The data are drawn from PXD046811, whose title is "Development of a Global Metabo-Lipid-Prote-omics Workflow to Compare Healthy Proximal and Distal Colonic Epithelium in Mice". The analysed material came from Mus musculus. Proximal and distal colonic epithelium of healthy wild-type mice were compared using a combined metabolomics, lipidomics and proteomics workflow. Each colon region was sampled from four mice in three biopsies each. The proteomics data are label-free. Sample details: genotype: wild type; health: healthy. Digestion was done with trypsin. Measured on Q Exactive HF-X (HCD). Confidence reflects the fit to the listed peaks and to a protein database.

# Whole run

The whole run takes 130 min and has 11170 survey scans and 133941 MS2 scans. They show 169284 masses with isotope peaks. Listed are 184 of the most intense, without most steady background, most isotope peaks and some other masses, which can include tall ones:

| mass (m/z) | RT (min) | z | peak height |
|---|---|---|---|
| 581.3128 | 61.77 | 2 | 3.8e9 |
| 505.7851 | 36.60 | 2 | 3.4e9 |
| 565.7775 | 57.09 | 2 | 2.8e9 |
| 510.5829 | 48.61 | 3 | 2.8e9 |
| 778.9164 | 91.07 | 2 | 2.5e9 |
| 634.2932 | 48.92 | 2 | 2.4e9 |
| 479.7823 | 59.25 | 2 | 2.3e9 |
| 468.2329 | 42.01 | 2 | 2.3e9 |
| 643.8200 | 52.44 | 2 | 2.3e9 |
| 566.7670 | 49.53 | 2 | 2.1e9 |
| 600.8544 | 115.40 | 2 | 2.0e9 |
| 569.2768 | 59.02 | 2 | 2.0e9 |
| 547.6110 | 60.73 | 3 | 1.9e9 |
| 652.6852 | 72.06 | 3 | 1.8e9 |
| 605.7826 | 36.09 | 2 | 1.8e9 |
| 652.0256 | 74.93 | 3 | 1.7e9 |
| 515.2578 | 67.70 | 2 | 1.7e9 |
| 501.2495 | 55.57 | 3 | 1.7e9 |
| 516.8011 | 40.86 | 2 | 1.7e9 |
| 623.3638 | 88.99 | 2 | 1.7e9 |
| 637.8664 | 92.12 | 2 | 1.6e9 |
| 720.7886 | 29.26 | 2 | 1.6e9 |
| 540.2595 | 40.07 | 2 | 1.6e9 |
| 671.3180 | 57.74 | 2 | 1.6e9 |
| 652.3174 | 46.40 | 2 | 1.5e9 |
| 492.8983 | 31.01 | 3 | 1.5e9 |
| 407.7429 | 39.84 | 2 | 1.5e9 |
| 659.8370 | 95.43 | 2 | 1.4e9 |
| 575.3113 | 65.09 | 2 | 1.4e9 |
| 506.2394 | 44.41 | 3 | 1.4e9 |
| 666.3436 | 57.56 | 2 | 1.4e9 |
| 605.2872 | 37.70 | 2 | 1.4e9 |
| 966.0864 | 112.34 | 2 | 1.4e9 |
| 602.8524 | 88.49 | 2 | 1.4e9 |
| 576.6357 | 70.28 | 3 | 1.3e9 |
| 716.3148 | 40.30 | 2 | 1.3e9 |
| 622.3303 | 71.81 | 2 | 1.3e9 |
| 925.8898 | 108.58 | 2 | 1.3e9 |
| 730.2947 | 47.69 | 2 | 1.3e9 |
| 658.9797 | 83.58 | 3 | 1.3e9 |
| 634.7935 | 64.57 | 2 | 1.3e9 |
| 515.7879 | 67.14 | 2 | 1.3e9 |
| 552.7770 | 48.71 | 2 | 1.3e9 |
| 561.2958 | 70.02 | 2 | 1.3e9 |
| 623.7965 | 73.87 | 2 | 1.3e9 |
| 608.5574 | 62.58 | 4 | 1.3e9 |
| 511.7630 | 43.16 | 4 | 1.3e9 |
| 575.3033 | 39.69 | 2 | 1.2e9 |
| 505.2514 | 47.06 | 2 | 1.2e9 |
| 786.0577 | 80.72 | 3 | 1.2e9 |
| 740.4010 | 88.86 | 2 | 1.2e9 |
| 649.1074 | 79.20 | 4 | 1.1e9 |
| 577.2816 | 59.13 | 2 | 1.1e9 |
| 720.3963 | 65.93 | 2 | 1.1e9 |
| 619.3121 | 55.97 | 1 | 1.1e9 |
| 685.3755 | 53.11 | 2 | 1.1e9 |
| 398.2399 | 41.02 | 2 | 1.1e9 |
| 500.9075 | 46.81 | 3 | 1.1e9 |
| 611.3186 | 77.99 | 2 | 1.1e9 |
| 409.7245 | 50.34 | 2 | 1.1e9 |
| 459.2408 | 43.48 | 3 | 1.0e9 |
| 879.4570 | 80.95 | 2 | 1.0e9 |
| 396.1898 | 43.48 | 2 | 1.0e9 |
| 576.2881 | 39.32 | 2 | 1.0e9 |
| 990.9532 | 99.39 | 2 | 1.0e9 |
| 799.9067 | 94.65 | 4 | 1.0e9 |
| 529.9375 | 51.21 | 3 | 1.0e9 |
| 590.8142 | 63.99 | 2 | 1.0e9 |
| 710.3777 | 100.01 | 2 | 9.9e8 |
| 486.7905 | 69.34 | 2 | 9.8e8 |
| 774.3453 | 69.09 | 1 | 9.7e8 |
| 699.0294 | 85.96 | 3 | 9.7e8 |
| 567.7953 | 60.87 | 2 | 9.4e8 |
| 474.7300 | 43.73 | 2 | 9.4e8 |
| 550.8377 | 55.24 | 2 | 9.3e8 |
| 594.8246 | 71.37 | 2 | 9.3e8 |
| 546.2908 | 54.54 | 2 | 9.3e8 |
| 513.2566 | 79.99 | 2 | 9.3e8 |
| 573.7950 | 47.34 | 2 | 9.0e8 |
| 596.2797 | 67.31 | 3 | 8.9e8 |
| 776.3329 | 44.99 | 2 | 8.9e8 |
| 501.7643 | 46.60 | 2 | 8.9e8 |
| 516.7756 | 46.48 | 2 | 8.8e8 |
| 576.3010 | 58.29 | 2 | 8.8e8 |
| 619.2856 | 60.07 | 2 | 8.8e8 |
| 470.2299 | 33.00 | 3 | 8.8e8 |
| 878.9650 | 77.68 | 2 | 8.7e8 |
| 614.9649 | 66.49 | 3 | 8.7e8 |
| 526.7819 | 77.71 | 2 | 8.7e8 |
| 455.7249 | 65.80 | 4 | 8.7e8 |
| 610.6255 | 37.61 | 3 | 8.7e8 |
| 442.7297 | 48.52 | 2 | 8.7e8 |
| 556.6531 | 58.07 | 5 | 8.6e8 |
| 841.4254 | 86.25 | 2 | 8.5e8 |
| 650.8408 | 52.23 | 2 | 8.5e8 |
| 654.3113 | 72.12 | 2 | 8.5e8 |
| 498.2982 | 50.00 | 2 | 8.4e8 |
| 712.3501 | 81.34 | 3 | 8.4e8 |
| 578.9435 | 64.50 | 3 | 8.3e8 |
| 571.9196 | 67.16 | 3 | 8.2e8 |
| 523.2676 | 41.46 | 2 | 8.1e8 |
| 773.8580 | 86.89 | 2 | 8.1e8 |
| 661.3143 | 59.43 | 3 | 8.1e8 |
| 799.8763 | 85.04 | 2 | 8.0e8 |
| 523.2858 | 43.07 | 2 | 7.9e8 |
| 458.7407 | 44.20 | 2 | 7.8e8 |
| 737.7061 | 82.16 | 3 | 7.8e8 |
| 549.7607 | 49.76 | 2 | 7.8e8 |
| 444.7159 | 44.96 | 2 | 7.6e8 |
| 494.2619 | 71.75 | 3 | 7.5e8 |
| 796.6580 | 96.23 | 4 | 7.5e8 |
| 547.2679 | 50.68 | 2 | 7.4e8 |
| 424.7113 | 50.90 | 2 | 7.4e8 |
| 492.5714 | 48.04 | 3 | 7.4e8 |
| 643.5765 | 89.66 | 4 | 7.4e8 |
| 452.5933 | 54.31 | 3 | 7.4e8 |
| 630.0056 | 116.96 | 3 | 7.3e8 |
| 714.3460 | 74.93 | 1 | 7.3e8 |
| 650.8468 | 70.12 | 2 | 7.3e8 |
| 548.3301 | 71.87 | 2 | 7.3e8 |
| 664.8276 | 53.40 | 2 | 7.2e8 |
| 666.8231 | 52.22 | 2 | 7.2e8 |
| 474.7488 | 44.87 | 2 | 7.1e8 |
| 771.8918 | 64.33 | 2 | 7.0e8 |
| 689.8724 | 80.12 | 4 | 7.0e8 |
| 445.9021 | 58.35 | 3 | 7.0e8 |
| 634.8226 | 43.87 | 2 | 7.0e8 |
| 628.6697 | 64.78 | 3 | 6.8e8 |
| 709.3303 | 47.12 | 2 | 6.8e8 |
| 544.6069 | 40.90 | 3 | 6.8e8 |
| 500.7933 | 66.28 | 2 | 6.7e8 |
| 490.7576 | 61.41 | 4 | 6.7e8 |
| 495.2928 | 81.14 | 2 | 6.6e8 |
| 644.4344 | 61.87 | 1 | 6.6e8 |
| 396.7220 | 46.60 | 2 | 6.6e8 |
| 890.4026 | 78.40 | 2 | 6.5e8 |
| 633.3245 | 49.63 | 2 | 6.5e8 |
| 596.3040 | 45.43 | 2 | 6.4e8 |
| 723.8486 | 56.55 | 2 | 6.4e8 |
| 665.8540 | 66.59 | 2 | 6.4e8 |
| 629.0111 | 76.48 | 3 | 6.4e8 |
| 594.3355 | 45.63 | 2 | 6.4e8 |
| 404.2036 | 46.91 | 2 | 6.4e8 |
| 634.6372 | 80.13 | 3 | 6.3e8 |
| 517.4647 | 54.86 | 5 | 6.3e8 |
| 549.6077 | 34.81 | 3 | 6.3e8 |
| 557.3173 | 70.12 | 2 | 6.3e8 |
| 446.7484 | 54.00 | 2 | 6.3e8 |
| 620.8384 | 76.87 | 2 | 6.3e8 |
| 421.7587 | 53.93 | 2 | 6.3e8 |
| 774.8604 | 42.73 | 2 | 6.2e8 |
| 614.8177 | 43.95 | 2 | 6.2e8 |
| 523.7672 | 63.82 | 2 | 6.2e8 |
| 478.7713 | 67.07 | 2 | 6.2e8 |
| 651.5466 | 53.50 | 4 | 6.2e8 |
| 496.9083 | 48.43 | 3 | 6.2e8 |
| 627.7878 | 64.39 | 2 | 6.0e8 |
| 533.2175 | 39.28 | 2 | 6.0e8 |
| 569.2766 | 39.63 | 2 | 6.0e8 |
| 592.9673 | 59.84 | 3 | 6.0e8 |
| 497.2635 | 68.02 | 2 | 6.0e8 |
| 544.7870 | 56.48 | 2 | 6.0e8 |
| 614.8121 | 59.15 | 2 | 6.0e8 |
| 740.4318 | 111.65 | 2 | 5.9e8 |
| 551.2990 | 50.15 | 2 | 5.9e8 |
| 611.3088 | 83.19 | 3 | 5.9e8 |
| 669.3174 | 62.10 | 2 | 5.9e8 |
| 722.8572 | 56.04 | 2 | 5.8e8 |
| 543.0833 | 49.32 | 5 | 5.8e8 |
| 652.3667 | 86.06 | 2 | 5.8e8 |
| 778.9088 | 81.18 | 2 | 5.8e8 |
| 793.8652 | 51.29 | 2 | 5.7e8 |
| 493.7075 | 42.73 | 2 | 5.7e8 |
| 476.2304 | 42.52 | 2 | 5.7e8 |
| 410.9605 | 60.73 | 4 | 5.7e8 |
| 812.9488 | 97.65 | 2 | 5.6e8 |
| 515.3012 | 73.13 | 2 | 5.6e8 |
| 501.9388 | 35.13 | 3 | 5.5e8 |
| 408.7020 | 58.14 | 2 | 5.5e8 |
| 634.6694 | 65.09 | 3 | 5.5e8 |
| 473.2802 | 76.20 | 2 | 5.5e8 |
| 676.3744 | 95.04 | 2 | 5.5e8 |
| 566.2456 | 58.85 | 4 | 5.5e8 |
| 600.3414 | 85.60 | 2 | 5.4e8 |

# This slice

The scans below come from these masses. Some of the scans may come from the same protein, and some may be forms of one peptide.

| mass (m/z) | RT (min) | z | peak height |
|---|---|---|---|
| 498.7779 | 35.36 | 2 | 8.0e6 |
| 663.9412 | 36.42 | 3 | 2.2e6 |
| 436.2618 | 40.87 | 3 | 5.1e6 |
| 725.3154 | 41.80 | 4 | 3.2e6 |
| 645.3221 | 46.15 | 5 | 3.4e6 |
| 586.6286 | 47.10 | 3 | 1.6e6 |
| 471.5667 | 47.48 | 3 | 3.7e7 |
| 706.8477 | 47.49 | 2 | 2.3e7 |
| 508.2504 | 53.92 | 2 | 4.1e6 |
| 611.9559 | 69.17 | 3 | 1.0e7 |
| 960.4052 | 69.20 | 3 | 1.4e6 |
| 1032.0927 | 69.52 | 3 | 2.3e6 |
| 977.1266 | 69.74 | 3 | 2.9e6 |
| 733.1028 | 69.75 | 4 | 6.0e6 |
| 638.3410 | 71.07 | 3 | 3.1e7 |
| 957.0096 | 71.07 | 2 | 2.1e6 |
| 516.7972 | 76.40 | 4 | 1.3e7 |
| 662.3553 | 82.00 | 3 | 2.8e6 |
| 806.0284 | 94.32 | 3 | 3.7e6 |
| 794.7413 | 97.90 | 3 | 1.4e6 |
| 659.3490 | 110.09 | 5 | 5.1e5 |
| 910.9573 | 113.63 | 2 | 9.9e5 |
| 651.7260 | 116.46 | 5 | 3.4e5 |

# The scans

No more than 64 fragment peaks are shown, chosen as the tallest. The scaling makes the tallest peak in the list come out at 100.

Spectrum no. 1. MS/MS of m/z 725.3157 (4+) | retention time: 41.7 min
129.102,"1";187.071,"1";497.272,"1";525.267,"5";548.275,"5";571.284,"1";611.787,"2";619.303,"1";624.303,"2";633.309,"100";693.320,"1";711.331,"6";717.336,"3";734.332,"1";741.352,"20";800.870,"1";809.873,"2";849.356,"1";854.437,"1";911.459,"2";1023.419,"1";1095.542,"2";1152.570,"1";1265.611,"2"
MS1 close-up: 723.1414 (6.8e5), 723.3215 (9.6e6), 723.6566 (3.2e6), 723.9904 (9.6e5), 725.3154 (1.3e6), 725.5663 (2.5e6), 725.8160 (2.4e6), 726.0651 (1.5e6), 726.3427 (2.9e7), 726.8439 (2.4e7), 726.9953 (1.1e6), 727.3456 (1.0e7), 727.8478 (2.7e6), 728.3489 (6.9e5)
Candidates, best first:
* MKSSSSVTTSEAHPSTPC(cam)SSDDSDLER (60%)
Protein: Vasodilator-stimulated phosphoprotein (Vasp, P70460), if the peptide is right
Explained peaks:
619.303 y5
734.332 y6
800.870 b16-H2O^2
809.873 b16^2
849.356 y7
1023.419 y9

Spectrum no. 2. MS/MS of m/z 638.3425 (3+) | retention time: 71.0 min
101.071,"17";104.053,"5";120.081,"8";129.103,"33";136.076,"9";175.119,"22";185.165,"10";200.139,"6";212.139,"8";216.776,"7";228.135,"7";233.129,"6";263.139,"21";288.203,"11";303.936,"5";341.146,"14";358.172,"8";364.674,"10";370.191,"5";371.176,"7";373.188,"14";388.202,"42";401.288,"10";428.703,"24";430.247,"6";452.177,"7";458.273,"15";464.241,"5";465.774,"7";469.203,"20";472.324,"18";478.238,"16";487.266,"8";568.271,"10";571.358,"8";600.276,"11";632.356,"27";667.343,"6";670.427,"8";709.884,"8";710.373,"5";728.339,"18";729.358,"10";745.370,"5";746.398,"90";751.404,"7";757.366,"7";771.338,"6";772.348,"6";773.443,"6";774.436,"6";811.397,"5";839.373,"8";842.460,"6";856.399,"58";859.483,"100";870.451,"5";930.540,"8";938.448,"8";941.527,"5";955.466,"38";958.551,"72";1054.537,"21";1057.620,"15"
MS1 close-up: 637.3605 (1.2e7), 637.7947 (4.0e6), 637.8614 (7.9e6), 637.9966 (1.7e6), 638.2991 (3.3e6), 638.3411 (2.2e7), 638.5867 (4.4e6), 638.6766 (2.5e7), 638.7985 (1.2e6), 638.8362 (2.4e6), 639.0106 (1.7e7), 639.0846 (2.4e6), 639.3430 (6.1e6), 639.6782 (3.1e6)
Candidates, best first:
* KMQPDQQVVINC(cam)AIIR (99%)
Protein: Vasodilator-stimulated phosphoprotein (Vasp, P70460)
Explained peaks:
101.071 immonium Q
104.053 immonium M
175.119 y1
200.139 int QV-CO
228.135 int QV
288.203 y2
341.146 int QPD
364.674 b6^2
370.191 b3-H2O
371.176 b3-NH3
388.202 b3
401.288 y3
428.703 b7^2
430.247 y7^2
469.203 int QPDQ
472.324 y4
478.238 b8^2
568.271 int PDQQV
600.276 b5
632.356 y5
667.343 int PDQQVV
728.339 b6
746.398 y6
839.373 b7-NH3
842.460 y7-NH3
856.399 b7
859.483 y7
938.448 b8-NH3
941.527 y8-NH3
955.466 b8
958.551 y8
1054.537 b9
1057.620 y9

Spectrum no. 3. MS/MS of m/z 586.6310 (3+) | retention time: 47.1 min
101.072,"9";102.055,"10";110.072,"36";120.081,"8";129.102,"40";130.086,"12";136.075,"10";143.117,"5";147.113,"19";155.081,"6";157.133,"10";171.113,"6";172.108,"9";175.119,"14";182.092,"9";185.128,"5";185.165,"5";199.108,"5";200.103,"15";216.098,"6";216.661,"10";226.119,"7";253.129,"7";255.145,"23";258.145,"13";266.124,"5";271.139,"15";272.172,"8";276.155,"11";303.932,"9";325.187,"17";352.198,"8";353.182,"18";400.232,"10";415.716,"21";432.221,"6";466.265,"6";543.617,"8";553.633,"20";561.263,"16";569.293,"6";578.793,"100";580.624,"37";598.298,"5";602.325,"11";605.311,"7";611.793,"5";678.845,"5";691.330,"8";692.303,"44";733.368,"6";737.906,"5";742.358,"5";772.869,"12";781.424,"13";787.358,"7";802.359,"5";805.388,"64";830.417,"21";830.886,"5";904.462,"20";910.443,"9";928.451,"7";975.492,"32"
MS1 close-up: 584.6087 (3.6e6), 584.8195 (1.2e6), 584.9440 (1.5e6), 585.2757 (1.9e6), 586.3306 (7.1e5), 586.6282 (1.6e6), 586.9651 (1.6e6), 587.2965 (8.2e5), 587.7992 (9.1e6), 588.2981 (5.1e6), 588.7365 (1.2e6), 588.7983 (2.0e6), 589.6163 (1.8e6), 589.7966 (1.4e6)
Candidates, best first:
* EGSKEFIHPQSIEEK (99%)
Protein: Arginyl-tRNA--protein transferase 1 (Ate1, Q9Z2A5)
Explained peaks:
101.072 immonium Q
102.055 a1
110.072 immonium H
120.081 immonium F
129.102 y1-H2O
130.086 y1-NH3
147.113 y1
258.145 y2-H2O
266.124 b5^2
276.155 y2
415.716 y7^2
543.617 y14^3
580.624 p-H2O^3
605.311 y5
611.793 b11-H2O^2
678.845 y11^2
733.368 y6
830.417 y7
910.443 b8-H2O
928.451 b8

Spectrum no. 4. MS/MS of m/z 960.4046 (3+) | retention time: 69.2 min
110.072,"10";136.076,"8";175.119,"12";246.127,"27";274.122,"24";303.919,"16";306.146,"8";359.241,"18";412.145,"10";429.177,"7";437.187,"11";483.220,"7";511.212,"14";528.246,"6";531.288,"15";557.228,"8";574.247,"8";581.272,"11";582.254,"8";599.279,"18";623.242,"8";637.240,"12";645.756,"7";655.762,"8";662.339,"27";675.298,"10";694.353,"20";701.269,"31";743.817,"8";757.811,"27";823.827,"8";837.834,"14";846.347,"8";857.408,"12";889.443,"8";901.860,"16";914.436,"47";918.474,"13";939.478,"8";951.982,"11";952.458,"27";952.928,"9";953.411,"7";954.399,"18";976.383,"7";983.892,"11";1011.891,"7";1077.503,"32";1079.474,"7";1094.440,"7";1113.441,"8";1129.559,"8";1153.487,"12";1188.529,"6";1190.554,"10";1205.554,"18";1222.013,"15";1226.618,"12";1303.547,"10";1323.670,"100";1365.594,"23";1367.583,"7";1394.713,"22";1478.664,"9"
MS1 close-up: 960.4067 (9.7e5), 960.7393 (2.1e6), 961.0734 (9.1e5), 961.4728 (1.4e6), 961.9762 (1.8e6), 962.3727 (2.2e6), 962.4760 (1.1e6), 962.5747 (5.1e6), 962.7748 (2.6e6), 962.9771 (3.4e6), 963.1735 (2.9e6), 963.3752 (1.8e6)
Candidates, best first:
* C(cam)LYHTEGDHC(cam)QLC(cam)QYGYYGDALR (99%)
Protein: Laminin subunit beta-1 (Lamb1, P02469)
Explained peaks:
110.072 immonium H
136.076 immonium Y
175.119 y1
246.127 a2
274.122 b2
359.241 y3
437.187 b3
531.288 y5
557.228 b9^2
574.247 b4
637.240 b10^2
675.298 b5
694.353 y6
701.269 b11^2
757.811 b12^2
837.834 b13^2
857.408 y7
901.860 b14^2
914.436 y8
954.399 p-H2O^3
976.383 b8
1011.891 b16^2
1077.503 y9
1094.440 y18-NH3^2
1113.441 b9
1153.487 y19^2
1188.529 y10-NH3
1205.554 y10
1222.013 y20^2
1303.547 y21^2
1365.594 y11
1478.664 y12

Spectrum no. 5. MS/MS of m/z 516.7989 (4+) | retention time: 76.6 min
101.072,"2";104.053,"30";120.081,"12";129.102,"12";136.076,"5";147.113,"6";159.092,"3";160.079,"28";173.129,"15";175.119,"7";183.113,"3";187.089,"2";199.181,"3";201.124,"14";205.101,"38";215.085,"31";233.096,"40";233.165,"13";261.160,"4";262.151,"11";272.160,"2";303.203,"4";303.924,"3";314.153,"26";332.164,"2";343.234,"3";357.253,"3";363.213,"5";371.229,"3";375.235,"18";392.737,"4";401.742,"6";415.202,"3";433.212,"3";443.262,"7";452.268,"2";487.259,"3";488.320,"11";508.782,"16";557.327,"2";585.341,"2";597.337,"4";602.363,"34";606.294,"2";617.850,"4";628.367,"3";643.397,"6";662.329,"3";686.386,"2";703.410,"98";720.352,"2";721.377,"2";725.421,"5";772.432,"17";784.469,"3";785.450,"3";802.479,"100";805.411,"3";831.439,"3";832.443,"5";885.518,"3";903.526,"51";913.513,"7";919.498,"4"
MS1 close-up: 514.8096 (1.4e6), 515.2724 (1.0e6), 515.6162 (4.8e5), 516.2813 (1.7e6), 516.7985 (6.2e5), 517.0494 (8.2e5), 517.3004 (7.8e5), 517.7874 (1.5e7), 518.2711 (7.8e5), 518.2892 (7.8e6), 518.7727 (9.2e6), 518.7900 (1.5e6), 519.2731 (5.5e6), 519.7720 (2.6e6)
Candidates, best first:
* KVNEIKDILAQSPAAEPLK (90%)
Protein: Laminin subunit beta-1 (Lamb1, P02469)
Explained peaks:
101.072 immonium Q
129.102 y1-H2O
147.113 y1
357.253 y3
363.213 y7^2
557.327 y5
628.367 y6
725.421 y7
Another precursor seems to contribute: MTVTNLLSR, 2+, precursor 517.79. Ions: y1 175.119, b2 233.096, y2 262.151, b3 332.164, y3 375.235, b4 433.212, y4 488.320, y5 602.363, y6 703.410, y7 802.479, y8 903.526

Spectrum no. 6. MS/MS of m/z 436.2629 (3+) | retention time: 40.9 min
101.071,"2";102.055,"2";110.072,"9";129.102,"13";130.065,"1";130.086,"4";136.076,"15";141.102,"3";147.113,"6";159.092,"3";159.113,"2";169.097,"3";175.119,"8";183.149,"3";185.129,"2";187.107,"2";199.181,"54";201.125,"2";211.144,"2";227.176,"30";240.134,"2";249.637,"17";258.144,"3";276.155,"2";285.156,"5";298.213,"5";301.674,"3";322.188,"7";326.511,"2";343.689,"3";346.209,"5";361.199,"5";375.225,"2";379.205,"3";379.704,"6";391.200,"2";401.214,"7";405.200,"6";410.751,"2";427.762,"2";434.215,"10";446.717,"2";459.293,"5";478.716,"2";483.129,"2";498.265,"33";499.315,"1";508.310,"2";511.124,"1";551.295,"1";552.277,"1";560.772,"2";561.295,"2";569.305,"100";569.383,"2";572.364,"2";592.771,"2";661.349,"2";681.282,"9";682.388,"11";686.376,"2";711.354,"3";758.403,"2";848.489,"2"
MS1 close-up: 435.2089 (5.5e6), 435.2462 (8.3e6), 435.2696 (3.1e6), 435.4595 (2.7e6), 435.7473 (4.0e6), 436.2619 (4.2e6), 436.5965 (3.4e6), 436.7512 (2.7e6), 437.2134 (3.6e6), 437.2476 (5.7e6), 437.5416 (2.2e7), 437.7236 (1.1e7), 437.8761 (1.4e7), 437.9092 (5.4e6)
Candidates, best first:
* YKKVESLIAQK (90%)
Protein: Laminin subunit beta-1 (Lamb1, P02469)
Explained peaks:
101.071 immonium Q
102.055 immonium E
129.102 y1-H2O
130.086 y1-NH3
136.076 immonium Y
147.113 y1
258.144 y2-NH3
346.209 y3
459.293 y4
508.310 y9^2
572.364 y10^2
848.489 b7

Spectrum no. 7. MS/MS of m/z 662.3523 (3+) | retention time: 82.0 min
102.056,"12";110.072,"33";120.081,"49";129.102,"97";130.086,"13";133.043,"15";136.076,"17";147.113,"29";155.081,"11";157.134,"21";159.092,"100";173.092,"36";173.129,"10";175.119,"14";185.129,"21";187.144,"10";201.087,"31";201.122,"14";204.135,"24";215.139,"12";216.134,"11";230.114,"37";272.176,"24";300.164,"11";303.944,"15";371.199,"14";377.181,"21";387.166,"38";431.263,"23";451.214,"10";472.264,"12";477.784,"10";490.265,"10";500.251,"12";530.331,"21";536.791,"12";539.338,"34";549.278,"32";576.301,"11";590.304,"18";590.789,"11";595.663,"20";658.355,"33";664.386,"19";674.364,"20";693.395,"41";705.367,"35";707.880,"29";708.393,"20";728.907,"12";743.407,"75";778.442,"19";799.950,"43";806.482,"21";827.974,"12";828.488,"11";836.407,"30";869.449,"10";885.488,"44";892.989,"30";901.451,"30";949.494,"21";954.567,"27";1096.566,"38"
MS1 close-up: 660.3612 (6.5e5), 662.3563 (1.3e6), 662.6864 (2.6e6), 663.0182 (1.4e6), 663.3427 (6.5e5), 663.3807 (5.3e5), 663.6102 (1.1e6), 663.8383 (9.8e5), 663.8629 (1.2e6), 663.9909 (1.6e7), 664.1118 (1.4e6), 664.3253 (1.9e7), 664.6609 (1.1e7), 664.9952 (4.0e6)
Candidates, best first:
* AEWLAVKDEHLYVGGLGK (99%)
Protein: Soluble calcium-activated nucleotidase 1 (Cant1, Q8VCF1)
Explained peaks:
102.056 immonium E
110.072 immonium H
129.102 y1-H2O
130.086 y1-NH3
136.076 immonium Y
147.113 y1
157.134 int LA-CO
159.092 immonium W
173.092 a2
185.129 int LA
201.087 b2
204.135 y2
216.134 y5^2
377.181 int YVGG
387.166 b3
431.263 y5
500.251 b4
530.331 y6
536.791 y10^2
595.663 y16^3
658.355 y12^2
693.395 y7
743.407 y14^2
799.950 y15^2
806.482 y8
892.989 y16^2

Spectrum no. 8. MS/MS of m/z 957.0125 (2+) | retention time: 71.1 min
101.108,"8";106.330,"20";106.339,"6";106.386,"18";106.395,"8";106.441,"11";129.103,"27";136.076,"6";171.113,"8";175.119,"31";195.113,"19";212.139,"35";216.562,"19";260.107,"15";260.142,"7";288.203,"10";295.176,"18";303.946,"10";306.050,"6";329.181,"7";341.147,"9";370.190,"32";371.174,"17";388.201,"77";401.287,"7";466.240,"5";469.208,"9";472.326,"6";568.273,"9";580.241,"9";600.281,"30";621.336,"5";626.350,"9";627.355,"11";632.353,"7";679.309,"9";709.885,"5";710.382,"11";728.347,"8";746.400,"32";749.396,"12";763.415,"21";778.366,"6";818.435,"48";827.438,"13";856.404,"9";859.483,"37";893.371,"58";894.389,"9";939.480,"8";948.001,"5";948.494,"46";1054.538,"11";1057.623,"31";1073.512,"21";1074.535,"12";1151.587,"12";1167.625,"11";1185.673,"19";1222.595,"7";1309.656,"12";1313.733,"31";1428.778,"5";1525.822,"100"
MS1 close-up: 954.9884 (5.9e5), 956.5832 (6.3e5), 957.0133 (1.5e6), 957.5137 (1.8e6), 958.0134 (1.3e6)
Same neutral mass as scan 2, in a different charge state and at about the same time. Recurring here: that scan's y1, y2, y3, y4, y5, y6, y7 and y9.
Candidates, best first:
* KMQPDQQVVINC(cam)AIIR (99%)
Protein: Vasodilator-stimulated phosphoprotein (Vasp, P70460)
Explained peaks:
101.108 a1
175.119 y1
260.107 int MQ
260.142 b2
288.203 y2
341.147 int QPD
370.190 b3-H2O
371.174 b3-NH3
388.201 b3
401.287 y3
469.208 int QPDQ
472.326 y4
568.273 int PDQQV
600.281 b5
632.353 y5
728.347 b6
746.400 y6
763.415 y13^2
818.435 y14-H2O^2
827.438 y14^2
856.404 b7
859.483 y7
948.001 p-H2O^2
948.494 p-NH3^2
1054.538 b9
1057.623 y9
1167.625 b10
1185.673 y10
1313.733 y11
1428.778 y12
1525.822 y13

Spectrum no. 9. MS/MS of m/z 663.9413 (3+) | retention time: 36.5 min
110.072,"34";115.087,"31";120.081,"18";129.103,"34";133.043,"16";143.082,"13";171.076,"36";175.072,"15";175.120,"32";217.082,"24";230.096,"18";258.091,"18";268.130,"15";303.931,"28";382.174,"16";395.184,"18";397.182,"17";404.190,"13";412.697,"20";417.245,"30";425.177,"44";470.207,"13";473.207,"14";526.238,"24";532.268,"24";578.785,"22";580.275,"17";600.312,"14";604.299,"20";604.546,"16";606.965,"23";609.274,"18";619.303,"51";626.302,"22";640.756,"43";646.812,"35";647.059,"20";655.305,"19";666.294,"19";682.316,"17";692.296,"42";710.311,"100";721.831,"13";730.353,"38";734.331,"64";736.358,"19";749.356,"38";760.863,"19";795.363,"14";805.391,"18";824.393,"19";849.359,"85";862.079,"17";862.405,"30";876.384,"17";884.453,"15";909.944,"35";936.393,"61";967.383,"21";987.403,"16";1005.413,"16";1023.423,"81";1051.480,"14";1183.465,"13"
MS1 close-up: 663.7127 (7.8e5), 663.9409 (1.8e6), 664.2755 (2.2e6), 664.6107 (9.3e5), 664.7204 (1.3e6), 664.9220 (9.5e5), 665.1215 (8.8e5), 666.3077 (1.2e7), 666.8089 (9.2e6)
Candidates, best first:
* SEAHPSTPC(cam)SSDDSDLER (99%)
Protein: Vasodilator-stimulated phosphoprotein (Vasp, P70460)
Explained peaks:
110.072 immonium H
133.043 immonium C(cam)
175.072 int SS
175.120 y1
217.082 b2
230.096 int PC(cam)-CO
258.091 int PC(cam)
395.184 b8-H2O^2
397.182 a4
404.190 b8^2
417.245 y3
425.177 b4
532.268 y4
619.303 y5
640.756 y11^2
682.316 a7
692.296 b7-H2O
710.311 b7
734.331 y6
849.359 y7
936.393 y8
967.383 b9
1005.413 y9-H2O
1023.423 y9
1183.465 y10

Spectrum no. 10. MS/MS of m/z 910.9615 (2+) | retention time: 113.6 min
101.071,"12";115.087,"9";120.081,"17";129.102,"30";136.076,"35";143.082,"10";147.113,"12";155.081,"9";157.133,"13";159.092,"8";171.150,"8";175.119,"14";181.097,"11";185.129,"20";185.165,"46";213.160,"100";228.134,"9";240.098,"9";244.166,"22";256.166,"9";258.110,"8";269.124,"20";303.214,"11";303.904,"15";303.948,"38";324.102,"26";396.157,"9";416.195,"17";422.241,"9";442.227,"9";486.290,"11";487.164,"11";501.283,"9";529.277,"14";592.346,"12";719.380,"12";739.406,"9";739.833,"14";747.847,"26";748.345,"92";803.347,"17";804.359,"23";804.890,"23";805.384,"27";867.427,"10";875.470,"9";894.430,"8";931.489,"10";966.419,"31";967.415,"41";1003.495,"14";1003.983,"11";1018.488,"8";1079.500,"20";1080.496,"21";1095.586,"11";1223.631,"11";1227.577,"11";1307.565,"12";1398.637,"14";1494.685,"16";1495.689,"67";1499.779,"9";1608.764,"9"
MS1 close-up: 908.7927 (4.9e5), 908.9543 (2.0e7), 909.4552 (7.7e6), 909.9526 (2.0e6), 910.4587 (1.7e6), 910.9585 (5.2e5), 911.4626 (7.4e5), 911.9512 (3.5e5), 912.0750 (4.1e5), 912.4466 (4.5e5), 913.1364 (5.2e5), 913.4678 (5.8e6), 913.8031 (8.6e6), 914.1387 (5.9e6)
Candidates, best first:
* IVLPGN(deam)FLYC(cam)TFYGR (80%)
Protein: ATPase family gene 2 protein homolog A (Afg2a, Q3UMC0), if the peptide is right
Explained peaks:
120.081 immonium F
136.076 immonium Y
155.081 int PG
175.119 y1
185.165 a2
213.160 b2
324.102 int YC(cam)
739.833 y12-NH3^2
748.345 y12^2
803.347 y6
804.890 y13^2
966.419 y7
1079.500 y8
1080.496 y8 isotope
1398.637 y11
1495.689 y12
1608.764 y13

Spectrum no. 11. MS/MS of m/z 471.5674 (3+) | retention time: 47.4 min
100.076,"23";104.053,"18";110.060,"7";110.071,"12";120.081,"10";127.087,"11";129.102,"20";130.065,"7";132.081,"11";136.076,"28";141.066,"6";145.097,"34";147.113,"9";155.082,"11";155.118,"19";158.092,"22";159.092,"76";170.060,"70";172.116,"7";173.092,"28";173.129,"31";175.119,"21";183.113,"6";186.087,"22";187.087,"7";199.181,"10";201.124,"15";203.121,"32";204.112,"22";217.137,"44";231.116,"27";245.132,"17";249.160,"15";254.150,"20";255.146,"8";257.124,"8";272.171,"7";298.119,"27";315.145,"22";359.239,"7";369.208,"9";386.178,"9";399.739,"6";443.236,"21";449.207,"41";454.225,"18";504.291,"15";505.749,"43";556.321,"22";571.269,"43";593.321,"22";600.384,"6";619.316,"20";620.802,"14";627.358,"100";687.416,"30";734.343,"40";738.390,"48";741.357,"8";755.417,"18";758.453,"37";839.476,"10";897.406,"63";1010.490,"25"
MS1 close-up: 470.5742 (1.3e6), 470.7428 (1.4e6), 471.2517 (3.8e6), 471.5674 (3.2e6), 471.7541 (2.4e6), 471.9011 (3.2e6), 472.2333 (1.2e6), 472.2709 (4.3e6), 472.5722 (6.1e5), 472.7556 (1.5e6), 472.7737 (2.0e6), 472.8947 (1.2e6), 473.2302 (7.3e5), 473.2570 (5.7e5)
Candidates, best first:
* ATVMLYDDSNKR (99%)
Protein: Vasodilator-stimulated phosphoprotein (Vasp, P70460)
Explained peaks:
104.053 immonium M
136.076 immonium Y
145.097 a2
155.082 b2-H2O
158.092 y1-NH3
173.092 b2
175.119 y1
254.150 b3-H2O
449.207 y7^2
504.291 y4
505.749 y8^2
571.269 y9^2
619.316 y5
620.802 y10^2
734.343 y6
897.406 y7
1010.490 y8
Another precursor seems to contribute: WQAIGNPR, 2+, precursor 471.25. Ions: y2 272.171, b2 315.145, y4 443.236, y5 556.321, y6 627.358, y7 755.417

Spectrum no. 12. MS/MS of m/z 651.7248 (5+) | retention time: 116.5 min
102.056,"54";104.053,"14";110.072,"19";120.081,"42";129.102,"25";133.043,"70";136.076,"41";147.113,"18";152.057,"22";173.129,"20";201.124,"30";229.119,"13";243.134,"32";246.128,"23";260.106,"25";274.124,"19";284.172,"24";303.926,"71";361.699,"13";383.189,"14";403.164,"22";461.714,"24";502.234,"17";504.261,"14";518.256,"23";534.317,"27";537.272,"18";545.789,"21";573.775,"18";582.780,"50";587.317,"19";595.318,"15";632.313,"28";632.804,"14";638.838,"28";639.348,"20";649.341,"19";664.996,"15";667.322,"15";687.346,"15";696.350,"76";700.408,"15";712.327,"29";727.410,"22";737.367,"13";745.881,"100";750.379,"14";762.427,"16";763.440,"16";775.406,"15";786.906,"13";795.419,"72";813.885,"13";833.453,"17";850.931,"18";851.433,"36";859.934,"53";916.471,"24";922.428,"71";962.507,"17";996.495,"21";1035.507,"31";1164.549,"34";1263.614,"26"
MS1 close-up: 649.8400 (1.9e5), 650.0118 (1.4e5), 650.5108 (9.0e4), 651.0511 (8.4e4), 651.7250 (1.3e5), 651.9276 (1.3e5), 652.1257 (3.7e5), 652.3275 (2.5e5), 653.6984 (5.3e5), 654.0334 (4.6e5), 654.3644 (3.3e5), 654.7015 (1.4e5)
Candidates, best first:
* SLRTEYGDLEVC(cam)IEVVDSVQEAIDHIHK (99%)
Protein: Delta-1-pyrroline-5-carboxylate synthase (Aldh18a1, Q9Z110)
Explained peaks:
102.056 immonium E
110.072 immonium H
129.102 y1-H2O
133.043 immonium C(cam)
136.076 immonium Y
147.113 y1
173.129 a2
201.124 b2
229.119 int DL
243.134 int LE
246.128 int C(cam)I-CO
260.106 int VC(cam)
274.124 int C(cam)I
284.172 y2
403.164 int C(cam)IE
461.714 b8^2
502.234 int LEVC(cam)
518.256 b9^2
534.317 y4
537.272 y9-NH3^2
545.789 y9^2
573.775 b10-H2O^2
582.780 b10^2
587.317 b5
595.318 y10^2
632.313 b11^2
638.838 y11^2
649.341 y5
687.346 y12-H2O^2
696.350 y12^2
712.327 b12^2
737.367 y13-NH3^2
745.881 y13^2
750.379 b6
762.427 y6
786.906 y14-NH3^2
795.419 y14^2
833.453 y7
850.931 y15-H2O^2
851.433 y15-NH3^2
859.934 y15^2
916.471 y16^2
922.428 b8
962.507 y8
996.495 y17^2
1035.507 b9
1164.549 b10
1263.614 b11

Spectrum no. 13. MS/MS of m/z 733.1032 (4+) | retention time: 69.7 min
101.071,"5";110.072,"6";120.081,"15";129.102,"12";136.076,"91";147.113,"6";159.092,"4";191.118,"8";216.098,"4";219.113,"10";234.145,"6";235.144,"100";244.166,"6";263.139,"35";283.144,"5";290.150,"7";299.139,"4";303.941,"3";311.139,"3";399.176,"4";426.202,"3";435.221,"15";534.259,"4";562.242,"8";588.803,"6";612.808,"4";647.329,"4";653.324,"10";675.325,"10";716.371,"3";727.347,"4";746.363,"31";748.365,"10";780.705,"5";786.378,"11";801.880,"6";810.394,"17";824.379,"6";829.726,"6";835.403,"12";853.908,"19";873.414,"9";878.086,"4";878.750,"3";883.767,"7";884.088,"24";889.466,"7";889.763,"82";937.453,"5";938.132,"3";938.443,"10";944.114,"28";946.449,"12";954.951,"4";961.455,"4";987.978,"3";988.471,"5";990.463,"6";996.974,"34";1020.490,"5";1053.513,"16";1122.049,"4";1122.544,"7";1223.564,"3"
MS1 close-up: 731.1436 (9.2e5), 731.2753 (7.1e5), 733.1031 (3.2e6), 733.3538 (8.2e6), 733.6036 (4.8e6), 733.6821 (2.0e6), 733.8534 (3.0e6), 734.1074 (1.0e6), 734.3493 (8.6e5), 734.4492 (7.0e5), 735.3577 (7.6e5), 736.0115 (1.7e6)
Candidates, best first:
* VYYFNHITNASQWERPSGGSTVGGSSK (99%)
Protein: Peptidyl-prolyl cis-trans isomerase NIMA-interacting 1 (Pin1, Q9QUR7)
Explained peaks:
101.071 immonium Q
110.072 immonium H
120.081 immonium F
129.102 y1-H2O
136.076 immonium Y
147.113 y1
159.092 immonium W
216.098 int TN
234.145 y2
235.144 a2
263.139 b2
283.144 int YF-CO
311.139 int YF
399.176 int FNH
426.202 b3
435.221 y5
562.242 int YFNH
588.803 y13^2
653.324 y14^2
746.363 y15^2
748.365 y22^3
786.378 y23^3
801.880 y16-NH3^2
810.394 y16^2
824.379 b6
835.403 y24^3
853.908 y17^2
889.763 y25^3
937.453 b7
944.114 y26^3
946.449 y19^2
996.974 y20^2
1020.490 y12
1053.513 y21^2
1122.049 y22^2
1122.544 y22^2 isotope

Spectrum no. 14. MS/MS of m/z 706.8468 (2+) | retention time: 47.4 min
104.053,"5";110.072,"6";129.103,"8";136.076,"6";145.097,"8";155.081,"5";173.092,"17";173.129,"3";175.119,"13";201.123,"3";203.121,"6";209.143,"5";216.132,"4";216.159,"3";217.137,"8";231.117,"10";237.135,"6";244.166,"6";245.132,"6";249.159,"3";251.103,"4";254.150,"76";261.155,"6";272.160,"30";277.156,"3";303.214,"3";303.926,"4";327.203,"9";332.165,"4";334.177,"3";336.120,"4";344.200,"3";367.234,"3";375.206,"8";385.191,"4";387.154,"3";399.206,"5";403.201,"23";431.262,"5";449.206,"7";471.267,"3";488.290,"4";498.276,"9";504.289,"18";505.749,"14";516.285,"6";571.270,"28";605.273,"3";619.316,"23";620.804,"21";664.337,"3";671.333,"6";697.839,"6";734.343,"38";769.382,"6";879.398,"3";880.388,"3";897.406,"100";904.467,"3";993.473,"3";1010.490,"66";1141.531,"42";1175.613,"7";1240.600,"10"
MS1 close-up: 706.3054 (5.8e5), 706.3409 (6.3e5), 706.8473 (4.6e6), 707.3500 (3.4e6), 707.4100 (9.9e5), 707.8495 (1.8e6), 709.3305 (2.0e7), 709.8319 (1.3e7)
The same neutral mass as scan 11, in a different charge state and at about the same time. The peaks in common include that scan's y5, y6, y7, y7^2, y8, y8^2, y9^2 and y10^2.
Candidates, best first:
* ATVMLYDDSNKR (99%)
Protein: Vasodilator-stimulated phosphoprotein (Vasp, P70460)
Explained peaks:
104.053 immonium M
136.076 immonium Y
145.097 a2
155.081 b2-H2O
173.092 b2
173.129 int TV-CO
175.119 y1
201.123 int TV
203.121 int VM-CO
217.137 int ML-CO
231.117 int VM
244.166 a3
245.132 int ML
249.159 int LY-CO
254.150 b3-H2O
272.160 b3
277.156 int LY
303.214 y2
332.165 int TVM
344.200 int VML
375.206 a4
385.191 b4-H2O
403.201 b4
449.206 y7^2
488.290 a5
498.276 b5-H2O
504.289 y4
505.749 y8^2
516.285 b5
571.270 y9^2
619.316 y5
620.804 y10^2
671.333 y11^2
697.839 p-H2O^2
734.343 y6
879.398 y7-H2O
880.388 y7-NH3
897.406 y7
993.473 y8-NH3
1010.490 y8
1141.531 y9
1240.600 y10

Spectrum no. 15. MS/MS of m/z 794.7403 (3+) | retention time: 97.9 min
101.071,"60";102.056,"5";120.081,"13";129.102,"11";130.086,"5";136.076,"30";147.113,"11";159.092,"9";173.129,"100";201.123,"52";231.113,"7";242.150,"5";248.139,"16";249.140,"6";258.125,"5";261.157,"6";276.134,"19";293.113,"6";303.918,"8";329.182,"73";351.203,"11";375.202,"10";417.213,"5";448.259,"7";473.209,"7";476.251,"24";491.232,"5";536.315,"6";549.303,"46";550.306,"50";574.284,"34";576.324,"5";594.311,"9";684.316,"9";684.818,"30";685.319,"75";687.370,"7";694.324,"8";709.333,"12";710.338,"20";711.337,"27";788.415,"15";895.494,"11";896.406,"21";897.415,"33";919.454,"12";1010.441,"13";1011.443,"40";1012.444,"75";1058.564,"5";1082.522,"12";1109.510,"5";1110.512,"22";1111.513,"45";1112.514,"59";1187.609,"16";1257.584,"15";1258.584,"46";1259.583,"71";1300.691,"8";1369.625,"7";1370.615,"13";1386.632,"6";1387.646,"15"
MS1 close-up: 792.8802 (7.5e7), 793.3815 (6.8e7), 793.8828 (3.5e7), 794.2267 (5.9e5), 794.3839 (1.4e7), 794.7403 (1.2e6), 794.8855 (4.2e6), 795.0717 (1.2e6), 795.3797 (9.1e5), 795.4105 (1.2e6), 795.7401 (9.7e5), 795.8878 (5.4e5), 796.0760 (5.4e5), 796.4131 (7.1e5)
Candidates, best first:
* VVIHSPYVYEIYMTLPSENK (90%)
Protein: Acyl-coenzyme A diphosphatase NUDT19 (Nudt19, P11930)
Explained peaks:
102.056 immonium E
129.102 y1-H2O
130.086 y1-NH3
136.076 immonium Y
147.113 y1
261.157 y2
448.259 b8^2
536.315 b5
574.284 y5
594.311 b10^2
687.370 y6
788.415 y7
895.494 b8
919.454 y8
1058.564 b9
1082.522 y9
1187.609 b10
1300.691 b11

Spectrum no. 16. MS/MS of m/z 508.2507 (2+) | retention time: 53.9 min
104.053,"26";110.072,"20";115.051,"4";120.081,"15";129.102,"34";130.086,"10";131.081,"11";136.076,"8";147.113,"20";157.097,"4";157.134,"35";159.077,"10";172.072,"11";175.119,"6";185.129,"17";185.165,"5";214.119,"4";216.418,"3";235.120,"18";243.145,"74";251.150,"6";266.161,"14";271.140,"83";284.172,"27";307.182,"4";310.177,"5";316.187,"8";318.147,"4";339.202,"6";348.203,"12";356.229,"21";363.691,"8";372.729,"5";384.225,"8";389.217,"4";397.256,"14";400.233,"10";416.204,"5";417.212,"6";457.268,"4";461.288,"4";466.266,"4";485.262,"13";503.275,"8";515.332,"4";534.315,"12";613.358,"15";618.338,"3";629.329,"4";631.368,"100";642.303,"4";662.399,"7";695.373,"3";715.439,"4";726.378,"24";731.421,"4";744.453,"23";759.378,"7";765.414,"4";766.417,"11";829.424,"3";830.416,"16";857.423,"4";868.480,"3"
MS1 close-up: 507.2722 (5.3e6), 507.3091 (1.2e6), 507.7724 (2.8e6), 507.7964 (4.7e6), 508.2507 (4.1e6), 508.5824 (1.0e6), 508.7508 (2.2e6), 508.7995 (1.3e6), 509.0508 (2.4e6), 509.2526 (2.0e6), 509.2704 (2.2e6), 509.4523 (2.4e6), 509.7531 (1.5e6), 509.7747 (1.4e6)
Candidates, best first:
* SAMPYGVYK (99%)
Protein: Arginyl-tRNA--protein transferase 1 (Ate1, Q9Z2A5)
Explained peaks:
104.053 immonium M
129.102 y1-H2O
130.086 y1-NH3
131.081 a2
136.076 immonium Y
147.113 y1
159.077 b2
310.177 y2
363.691 y6^2
466.266 y4
629.329 y5
726.378 y6
857.423 y7

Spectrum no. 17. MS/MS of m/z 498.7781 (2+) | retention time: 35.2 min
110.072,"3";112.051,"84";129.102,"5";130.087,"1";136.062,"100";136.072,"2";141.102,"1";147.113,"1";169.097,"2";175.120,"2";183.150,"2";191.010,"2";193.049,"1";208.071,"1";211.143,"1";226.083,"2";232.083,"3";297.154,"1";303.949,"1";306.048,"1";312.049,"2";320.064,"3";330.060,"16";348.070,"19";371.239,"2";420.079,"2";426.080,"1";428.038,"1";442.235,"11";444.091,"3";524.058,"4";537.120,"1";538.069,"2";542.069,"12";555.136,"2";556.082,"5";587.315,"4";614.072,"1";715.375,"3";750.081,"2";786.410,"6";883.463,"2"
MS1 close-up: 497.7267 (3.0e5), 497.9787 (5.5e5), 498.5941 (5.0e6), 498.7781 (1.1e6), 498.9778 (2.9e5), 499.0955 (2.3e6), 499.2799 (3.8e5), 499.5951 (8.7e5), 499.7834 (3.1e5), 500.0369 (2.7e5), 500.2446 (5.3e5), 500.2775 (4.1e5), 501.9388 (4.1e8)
Candidates, best first:
* LPAQSEPVR (90%)
Protein: Vasodilator-stimulated phosphoprotein (Vasp, P70460)
Explained peaks:
175.120 y1
183.150 a2
211.143 b2
371.239 y3
442.235 y8^2
587.315 y5
715.375 y6
786.410 y7
883.463 y8

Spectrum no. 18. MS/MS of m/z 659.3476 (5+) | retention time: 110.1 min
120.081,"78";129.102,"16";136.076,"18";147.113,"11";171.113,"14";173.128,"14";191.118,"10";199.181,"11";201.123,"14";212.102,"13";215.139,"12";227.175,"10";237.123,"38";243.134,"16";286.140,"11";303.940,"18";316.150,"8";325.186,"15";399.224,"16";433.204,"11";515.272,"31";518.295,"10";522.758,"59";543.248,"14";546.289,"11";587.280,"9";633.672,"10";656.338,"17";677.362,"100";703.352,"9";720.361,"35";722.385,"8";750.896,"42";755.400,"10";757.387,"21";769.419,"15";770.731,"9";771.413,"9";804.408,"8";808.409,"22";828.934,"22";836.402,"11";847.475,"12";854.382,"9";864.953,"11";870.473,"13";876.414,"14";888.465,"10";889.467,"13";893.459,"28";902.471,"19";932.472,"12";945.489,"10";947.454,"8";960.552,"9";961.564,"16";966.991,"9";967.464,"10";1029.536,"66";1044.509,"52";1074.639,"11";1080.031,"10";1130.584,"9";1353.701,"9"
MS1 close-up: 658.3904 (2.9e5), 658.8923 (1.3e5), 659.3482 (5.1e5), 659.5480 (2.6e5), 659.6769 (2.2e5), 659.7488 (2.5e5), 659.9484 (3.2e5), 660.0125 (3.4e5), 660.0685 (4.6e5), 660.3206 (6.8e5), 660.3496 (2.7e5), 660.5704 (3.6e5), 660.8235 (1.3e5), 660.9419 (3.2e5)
Candidates, best first:
* TYGFHFTIPALVVEKDAVFIPAGWDNEKK (90%)
Protein: Cytoplasmic dynein 1 light intermediate chain 2 (Dync1li2, Q6PDL0)
Explained peaks:
120.081 immonium F
129.102 y1-H2O
136.076 immonium Y
147.113 y1
237.123 a2
286.140 int DAV
433.204 int DAVF
518.295 y4
522.758 y9^2
854.382 b7
876.414 y7
945.489 b17^2
947.454 y8
967.464 b8
1044.509 y9

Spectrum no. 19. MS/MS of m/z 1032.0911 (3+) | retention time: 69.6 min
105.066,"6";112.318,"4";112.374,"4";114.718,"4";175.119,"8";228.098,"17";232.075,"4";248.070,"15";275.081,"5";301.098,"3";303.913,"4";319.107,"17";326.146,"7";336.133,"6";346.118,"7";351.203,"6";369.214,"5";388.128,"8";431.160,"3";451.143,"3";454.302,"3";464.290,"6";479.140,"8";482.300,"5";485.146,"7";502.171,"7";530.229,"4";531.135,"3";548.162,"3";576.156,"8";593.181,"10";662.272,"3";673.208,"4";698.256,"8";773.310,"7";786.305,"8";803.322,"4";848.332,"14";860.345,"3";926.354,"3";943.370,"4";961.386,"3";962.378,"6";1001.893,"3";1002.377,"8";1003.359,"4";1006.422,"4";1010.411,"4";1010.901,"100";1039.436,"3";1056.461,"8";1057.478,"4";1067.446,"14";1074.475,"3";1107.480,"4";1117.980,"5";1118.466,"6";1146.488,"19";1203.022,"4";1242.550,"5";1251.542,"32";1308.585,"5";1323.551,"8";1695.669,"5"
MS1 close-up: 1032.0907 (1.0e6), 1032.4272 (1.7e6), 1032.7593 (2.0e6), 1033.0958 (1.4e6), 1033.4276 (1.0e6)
Candidates, best first:
* SC(cam)AC(cam)NPLGTIPGGNPC(cam)DSETGYC(cam)YC(cam)KR (99%)
Protein: Laminin subunit beta-1 (Lamb1, P02469)
Explained peaks:
175.119 y1
232.075 int C(cam)A
248.070 b2
275.081 int C(cam)N
301.098 b3-H2O
319.107 b3
326.146 int PGGN
346.118 int AC(cam)N
369.214 int PLGT
451.143 a4
479.140 b4
482.300 int PLGTI
576.156 b5-NH3
593.181 b5
662.272 y10^2
673.208 b6-NH3
803.322 b7
848.332 y13^2
860.345 b8
943.370 b9-H2O
961.386 b9
962.378 y16^2
1001.893 y17-H2O^2
1002.377 y17-NH3^2
1006.422 y7
1010.901 y17^2
1056.461 b10-H2O
1067.446 y18^2
1074.475 b10
1107.480 y8
1117.980 y19^2
1146.488 y20^2
1203.022 y21^2
1242.550 y22-H2O^2
1251.542 y22^2
1308.585 y23^2
1323.551 y10
1695.669 y13

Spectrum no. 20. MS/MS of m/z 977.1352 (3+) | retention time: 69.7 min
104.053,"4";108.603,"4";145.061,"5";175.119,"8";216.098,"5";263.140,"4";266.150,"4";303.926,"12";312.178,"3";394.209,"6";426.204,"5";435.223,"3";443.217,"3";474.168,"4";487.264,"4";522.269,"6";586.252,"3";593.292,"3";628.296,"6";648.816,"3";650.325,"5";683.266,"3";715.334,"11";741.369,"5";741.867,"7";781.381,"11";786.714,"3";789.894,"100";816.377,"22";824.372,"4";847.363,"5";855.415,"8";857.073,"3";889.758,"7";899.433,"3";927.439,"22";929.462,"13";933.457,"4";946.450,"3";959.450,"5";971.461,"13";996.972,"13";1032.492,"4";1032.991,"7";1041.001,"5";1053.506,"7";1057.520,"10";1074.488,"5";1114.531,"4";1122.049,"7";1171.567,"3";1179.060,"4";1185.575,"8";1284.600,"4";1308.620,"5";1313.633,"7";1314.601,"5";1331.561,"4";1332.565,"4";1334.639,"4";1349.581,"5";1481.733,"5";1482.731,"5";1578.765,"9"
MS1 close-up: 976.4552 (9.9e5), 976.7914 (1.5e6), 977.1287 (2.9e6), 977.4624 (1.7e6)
The same neutral mass as scan 13, in a different charge state and at about the same time. Shared peaks include that scan's b3, b6, y5, y19^2, y20^2, y21^2, y22^2 and y25^3.
Candidates, best first:
* VYYFNHITNASQWERPSGGSTVGGSSK (90%)
Protein: Peptidyl-prolyl cis-trans isomerase NIMA-interacting 1 (Pin1, Q9QUR7)
Explained peaks:
263.140 b2
426.204 b3
435.223 y5
824.372 b6
889.758 y25^3
946.450 y19^2
971.461 p-NH3^3
996.972 y20^2
1053.506 y21^2
1122.049 y22^2
1179.060 y23^2
Another precursor seems to contribute: SGASGPENFQVGSMPPAQQQITSGQMHR, 3+, precursor 976.46. Ions: b2 145.061, y1 175.119, b3 216.098, y2 312.178, y3 443.217, b7 586.252, y5 628.296, y6 715.334, y7 816.377, b9 847.363, y8 929.462, y9 1057.520, b11 1074.488, y10 1185.575, y11 1313.633, b14 1349.581, y13 1481.733

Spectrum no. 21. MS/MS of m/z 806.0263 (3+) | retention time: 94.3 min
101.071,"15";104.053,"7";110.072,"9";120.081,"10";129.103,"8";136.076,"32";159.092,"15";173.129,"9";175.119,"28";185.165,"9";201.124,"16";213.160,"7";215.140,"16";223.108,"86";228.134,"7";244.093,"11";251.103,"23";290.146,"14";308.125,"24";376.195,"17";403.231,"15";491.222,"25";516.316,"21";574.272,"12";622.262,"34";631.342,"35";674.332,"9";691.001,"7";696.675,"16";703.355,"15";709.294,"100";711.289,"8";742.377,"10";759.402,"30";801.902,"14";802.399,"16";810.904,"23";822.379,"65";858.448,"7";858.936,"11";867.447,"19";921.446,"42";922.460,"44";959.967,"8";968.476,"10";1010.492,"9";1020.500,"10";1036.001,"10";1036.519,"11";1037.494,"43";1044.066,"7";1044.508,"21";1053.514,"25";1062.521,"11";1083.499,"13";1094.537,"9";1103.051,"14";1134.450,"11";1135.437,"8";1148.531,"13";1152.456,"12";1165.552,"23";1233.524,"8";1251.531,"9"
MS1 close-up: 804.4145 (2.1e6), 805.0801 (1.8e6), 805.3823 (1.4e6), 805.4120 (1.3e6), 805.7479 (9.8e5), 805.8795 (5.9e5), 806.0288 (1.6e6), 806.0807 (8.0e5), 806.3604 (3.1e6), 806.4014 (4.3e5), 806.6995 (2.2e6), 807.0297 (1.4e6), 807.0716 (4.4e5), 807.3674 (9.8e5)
Candidates, best first:
* SYGMWAHSMTVQDYQDLIDR (99%)
Protein: Arginyl-tRNA--protein transferase 1 (Ate1, Q9Z2A5)
Explained peaks:
101.071 immonium Q
104.053 immonium M
110.072 immonium H
136.076 immonium Y
159.092 immonium W
173.129 int TV-CO
175.119 y1
201.124 int TV
223.108 a2
228.134 int VQ
244.093 int QD
251.103 b2
290.146 y2
308.125 b3
403.231 y3
516.316 y4
574.272 y9-H2O^2
631.342 y5
674.332 y11-H2O^2
742.377 y6-NH3
759.402 y6
922.460 y7
1037.494 y8
1083.499 y18^2
1134.450 b10-H2O
1148.531 y9-NH3
1152.456 b10
1165.552 y9
1233.524 b11-H2O
1251.531 b11

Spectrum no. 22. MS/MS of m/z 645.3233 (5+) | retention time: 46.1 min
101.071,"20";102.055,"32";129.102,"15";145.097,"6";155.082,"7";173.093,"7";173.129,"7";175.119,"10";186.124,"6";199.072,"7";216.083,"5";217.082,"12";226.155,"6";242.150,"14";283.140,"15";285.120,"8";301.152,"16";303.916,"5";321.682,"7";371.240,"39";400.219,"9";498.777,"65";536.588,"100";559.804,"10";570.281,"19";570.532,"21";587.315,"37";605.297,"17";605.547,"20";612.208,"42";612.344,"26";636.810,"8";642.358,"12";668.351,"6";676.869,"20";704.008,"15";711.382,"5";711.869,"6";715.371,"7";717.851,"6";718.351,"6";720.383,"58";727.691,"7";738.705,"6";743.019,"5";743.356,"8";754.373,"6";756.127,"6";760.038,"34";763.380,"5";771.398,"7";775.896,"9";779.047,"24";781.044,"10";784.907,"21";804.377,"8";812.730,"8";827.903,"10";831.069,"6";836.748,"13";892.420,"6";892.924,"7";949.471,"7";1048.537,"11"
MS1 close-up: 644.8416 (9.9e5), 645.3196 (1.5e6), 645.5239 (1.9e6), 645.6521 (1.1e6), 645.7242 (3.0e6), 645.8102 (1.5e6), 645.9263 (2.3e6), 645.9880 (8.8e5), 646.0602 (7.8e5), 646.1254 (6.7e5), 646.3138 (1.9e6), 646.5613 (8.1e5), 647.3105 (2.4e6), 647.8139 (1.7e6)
Against scan 17, the neutral mass is about 2226.04 Da heavier. Recurring here: scan 17's y1, y3, y5 and y6.
Candidates, best first:
* ATQVGEKPPKDESASEESEARLPAQSEPVR (90%)
Protein: Vasodilator-stimulated phosphoprotein (Vasp, P70460)
Explained peaks:
101.071 immonium Q
102.055 immonium E
145.097 a2
155.082 b2-H2O
173.093 b2
175.119 y1
186.124 y3^2
199.072 int ES-H2O
217.082 int ES
226.155 int KP
283.140 b3-H2O
301.152 b3
371.240 y3
400.219 b4
498.777 y9^2
587.315 y5
612.344 y11^2
668.351 y12-NH3^2
676.869 y12^2
711.382 y13-H2O^2
711.869 y13-NH3^2
715.371 y6
720.383 y13^2
743.019 b21^3
743.356 b21^3 isotope
754.373 b15-H2O^2
763.380 b15^2
775.896 y14-H2O^2
784.907 y14^2
827.903 b16^2
836.748 b24^3
892.420 b17^2
892.924 b17^2 isotope

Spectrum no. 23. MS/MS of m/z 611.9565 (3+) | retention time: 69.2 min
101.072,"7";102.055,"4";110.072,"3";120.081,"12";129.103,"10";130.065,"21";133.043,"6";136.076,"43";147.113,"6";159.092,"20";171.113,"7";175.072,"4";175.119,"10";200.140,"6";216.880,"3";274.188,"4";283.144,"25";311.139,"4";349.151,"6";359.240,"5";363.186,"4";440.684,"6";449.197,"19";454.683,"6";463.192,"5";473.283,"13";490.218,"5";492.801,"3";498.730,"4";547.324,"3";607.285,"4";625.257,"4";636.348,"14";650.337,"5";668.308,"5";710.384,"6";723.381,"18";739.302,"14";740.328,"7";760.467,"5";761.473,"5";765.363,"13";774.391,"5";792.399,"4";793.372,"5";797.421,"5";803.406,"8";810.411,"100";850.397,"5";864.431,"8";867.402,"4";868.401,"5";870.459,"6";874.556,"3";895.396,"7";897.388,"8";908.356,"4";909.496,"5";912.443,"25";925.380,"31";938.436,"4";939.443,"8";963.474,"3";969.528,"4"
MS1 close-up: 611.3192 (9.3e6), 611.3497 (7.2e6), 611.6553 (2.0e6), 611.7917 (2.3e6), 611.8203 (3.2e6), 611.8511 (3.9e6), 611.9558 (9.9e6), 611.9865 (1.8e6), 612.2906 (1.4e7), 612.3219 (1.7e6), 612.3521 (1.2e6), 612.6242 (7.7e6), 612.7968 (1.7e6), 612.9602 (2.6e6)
Candidates, best first:
* GSVDHENWVSSYNALR (99%)
Protein: Soluble calcium-activated nucleotidase 1 (Cant1, Q8VCF1)
Explained peaks:
102.055 immonium E
110.072 immonium H
136.076 immonium Y
159.092 immonium W
175.072 int SS
175.119 y1
349.151 int YNA
359.240 y3
454.683 b8-NH3^2
463.192 b8^2
473.283 y4
625.257 b6
636.348 y5
723.381 y6
739.302 b7
792.399 y7-H2O
810.411 y7
897.388 a8
908.356 b8-NH3
925.380 b8

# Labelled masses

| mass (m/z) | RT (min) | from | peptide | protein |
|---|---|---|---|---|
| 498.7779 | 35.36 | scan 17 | LPAQSEPVR | Vasp |
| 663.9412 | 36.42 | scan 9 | SEAHPSTPC(cam)SSDDSDLER | Vasp |
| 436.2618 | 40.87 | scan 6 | YKKVESLIAQK | Lamb1 |
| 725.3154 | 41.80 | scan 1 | MKSSSSVTTSEAHPSTPC(cam)SSDDSDLER (uncertain) | Vasp, if the peptide is right |
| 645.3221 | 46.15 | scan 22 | ATQVGEKPPKDESASEESEARLPAQSEPVR | Vasp |
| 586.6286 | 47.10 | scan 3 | EGSKEFIHPQSIEEK | Ate1 |
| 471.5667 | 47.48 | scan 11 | ATVMLYDDSNKR | Vasp |
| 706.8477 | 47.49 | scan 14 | ATVMLYDDSNKR | Vasp |
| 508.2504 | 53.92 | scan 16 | SAMPYGVYK | Ate1 |
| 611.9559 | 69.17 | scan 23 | GSVDHENWVSSYNALR | Cant1 |
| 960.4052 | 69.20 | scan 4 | C(cam)LYHTEGDHC(cam)QLC(cam)QYGYYGDALR | Lamb1 |
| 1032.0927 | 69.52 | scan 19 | SC(cam)AC(cam)NPLGTIPGGNPC(cam)DSETGYC(cam)YC(cam)KR | Lamb1 |
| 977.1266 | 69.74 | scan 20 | VYYFNHITNASQWERPSGGSTVGGSSK | Pin1 |
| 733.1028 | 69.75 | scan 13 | VYYFNHITNASQWERPSGGSTVGGSSK | Pin1 |
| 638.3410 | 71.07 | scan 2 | KMQPDQQVVINC(cam)AIIR | Vasp |
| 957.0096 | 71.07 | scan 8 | KMQPDQQVVINC(cam)AIIR | Vasp |
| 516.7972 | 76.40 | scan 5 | KVNEIKDILAQSPAAEPLK | Lamb1 |
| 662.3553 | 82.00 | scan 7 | AEWLAVKDEHLYVGGLGK | Cant1 |
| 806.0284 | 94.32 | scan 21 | SYGMWAHSMTVQDYQDLIDR | Ate1 |
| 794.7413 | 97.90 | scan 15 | VVIHSPYVYEIYMTLPSENK | Nudt19 |
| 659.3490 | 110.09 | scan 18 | TYGFHFTIPALVVEKDAVFIPAGWDNEKK | Dync1li2 |
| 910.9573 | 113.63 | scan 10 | IVLPGN(deam)FLYC(cam)TFYGR (uncertain) | Afg2a, if the peptide is right |
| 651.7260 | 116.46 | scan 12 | SLRTEYGDLEVC(cam)IEVVDSVQEAIDHIHK | Aldh18a1 |

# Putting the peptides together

- Scans 2, 8, 9, 11, 14, 17 and 22: 5 peptides of Vasodilator-stimulated phosphoprotein (Vasp, P70460). These scans cover residues 11-22, 53-68, 273-302 and 324-341 of its 375 residues. Scan 1 may belong here too.
- Scans 3, 16 and 21: 3 peptides of Arginyl-tRNA--protein transferase 1 (Ate1, Q9Z2A5). These scans cover residues 34-53, 164-178 and 476-484 of its 516 residues.
- Scans 4, 5, 6 and 19: 4 peptides of Laminin subunit beta-1 (Lamb1, P02469). These scans cover residues 457-483, 1000-1022, 1226-1244 and 1698-1708 of its 1786 residues.
- Scans 7 and 23: 2 peptides of Soluble calcium-activated nucleotidase 1 (Cant1, Q8VCF1). These scans cover residues 216-233 and 257-272 of its 403 residues.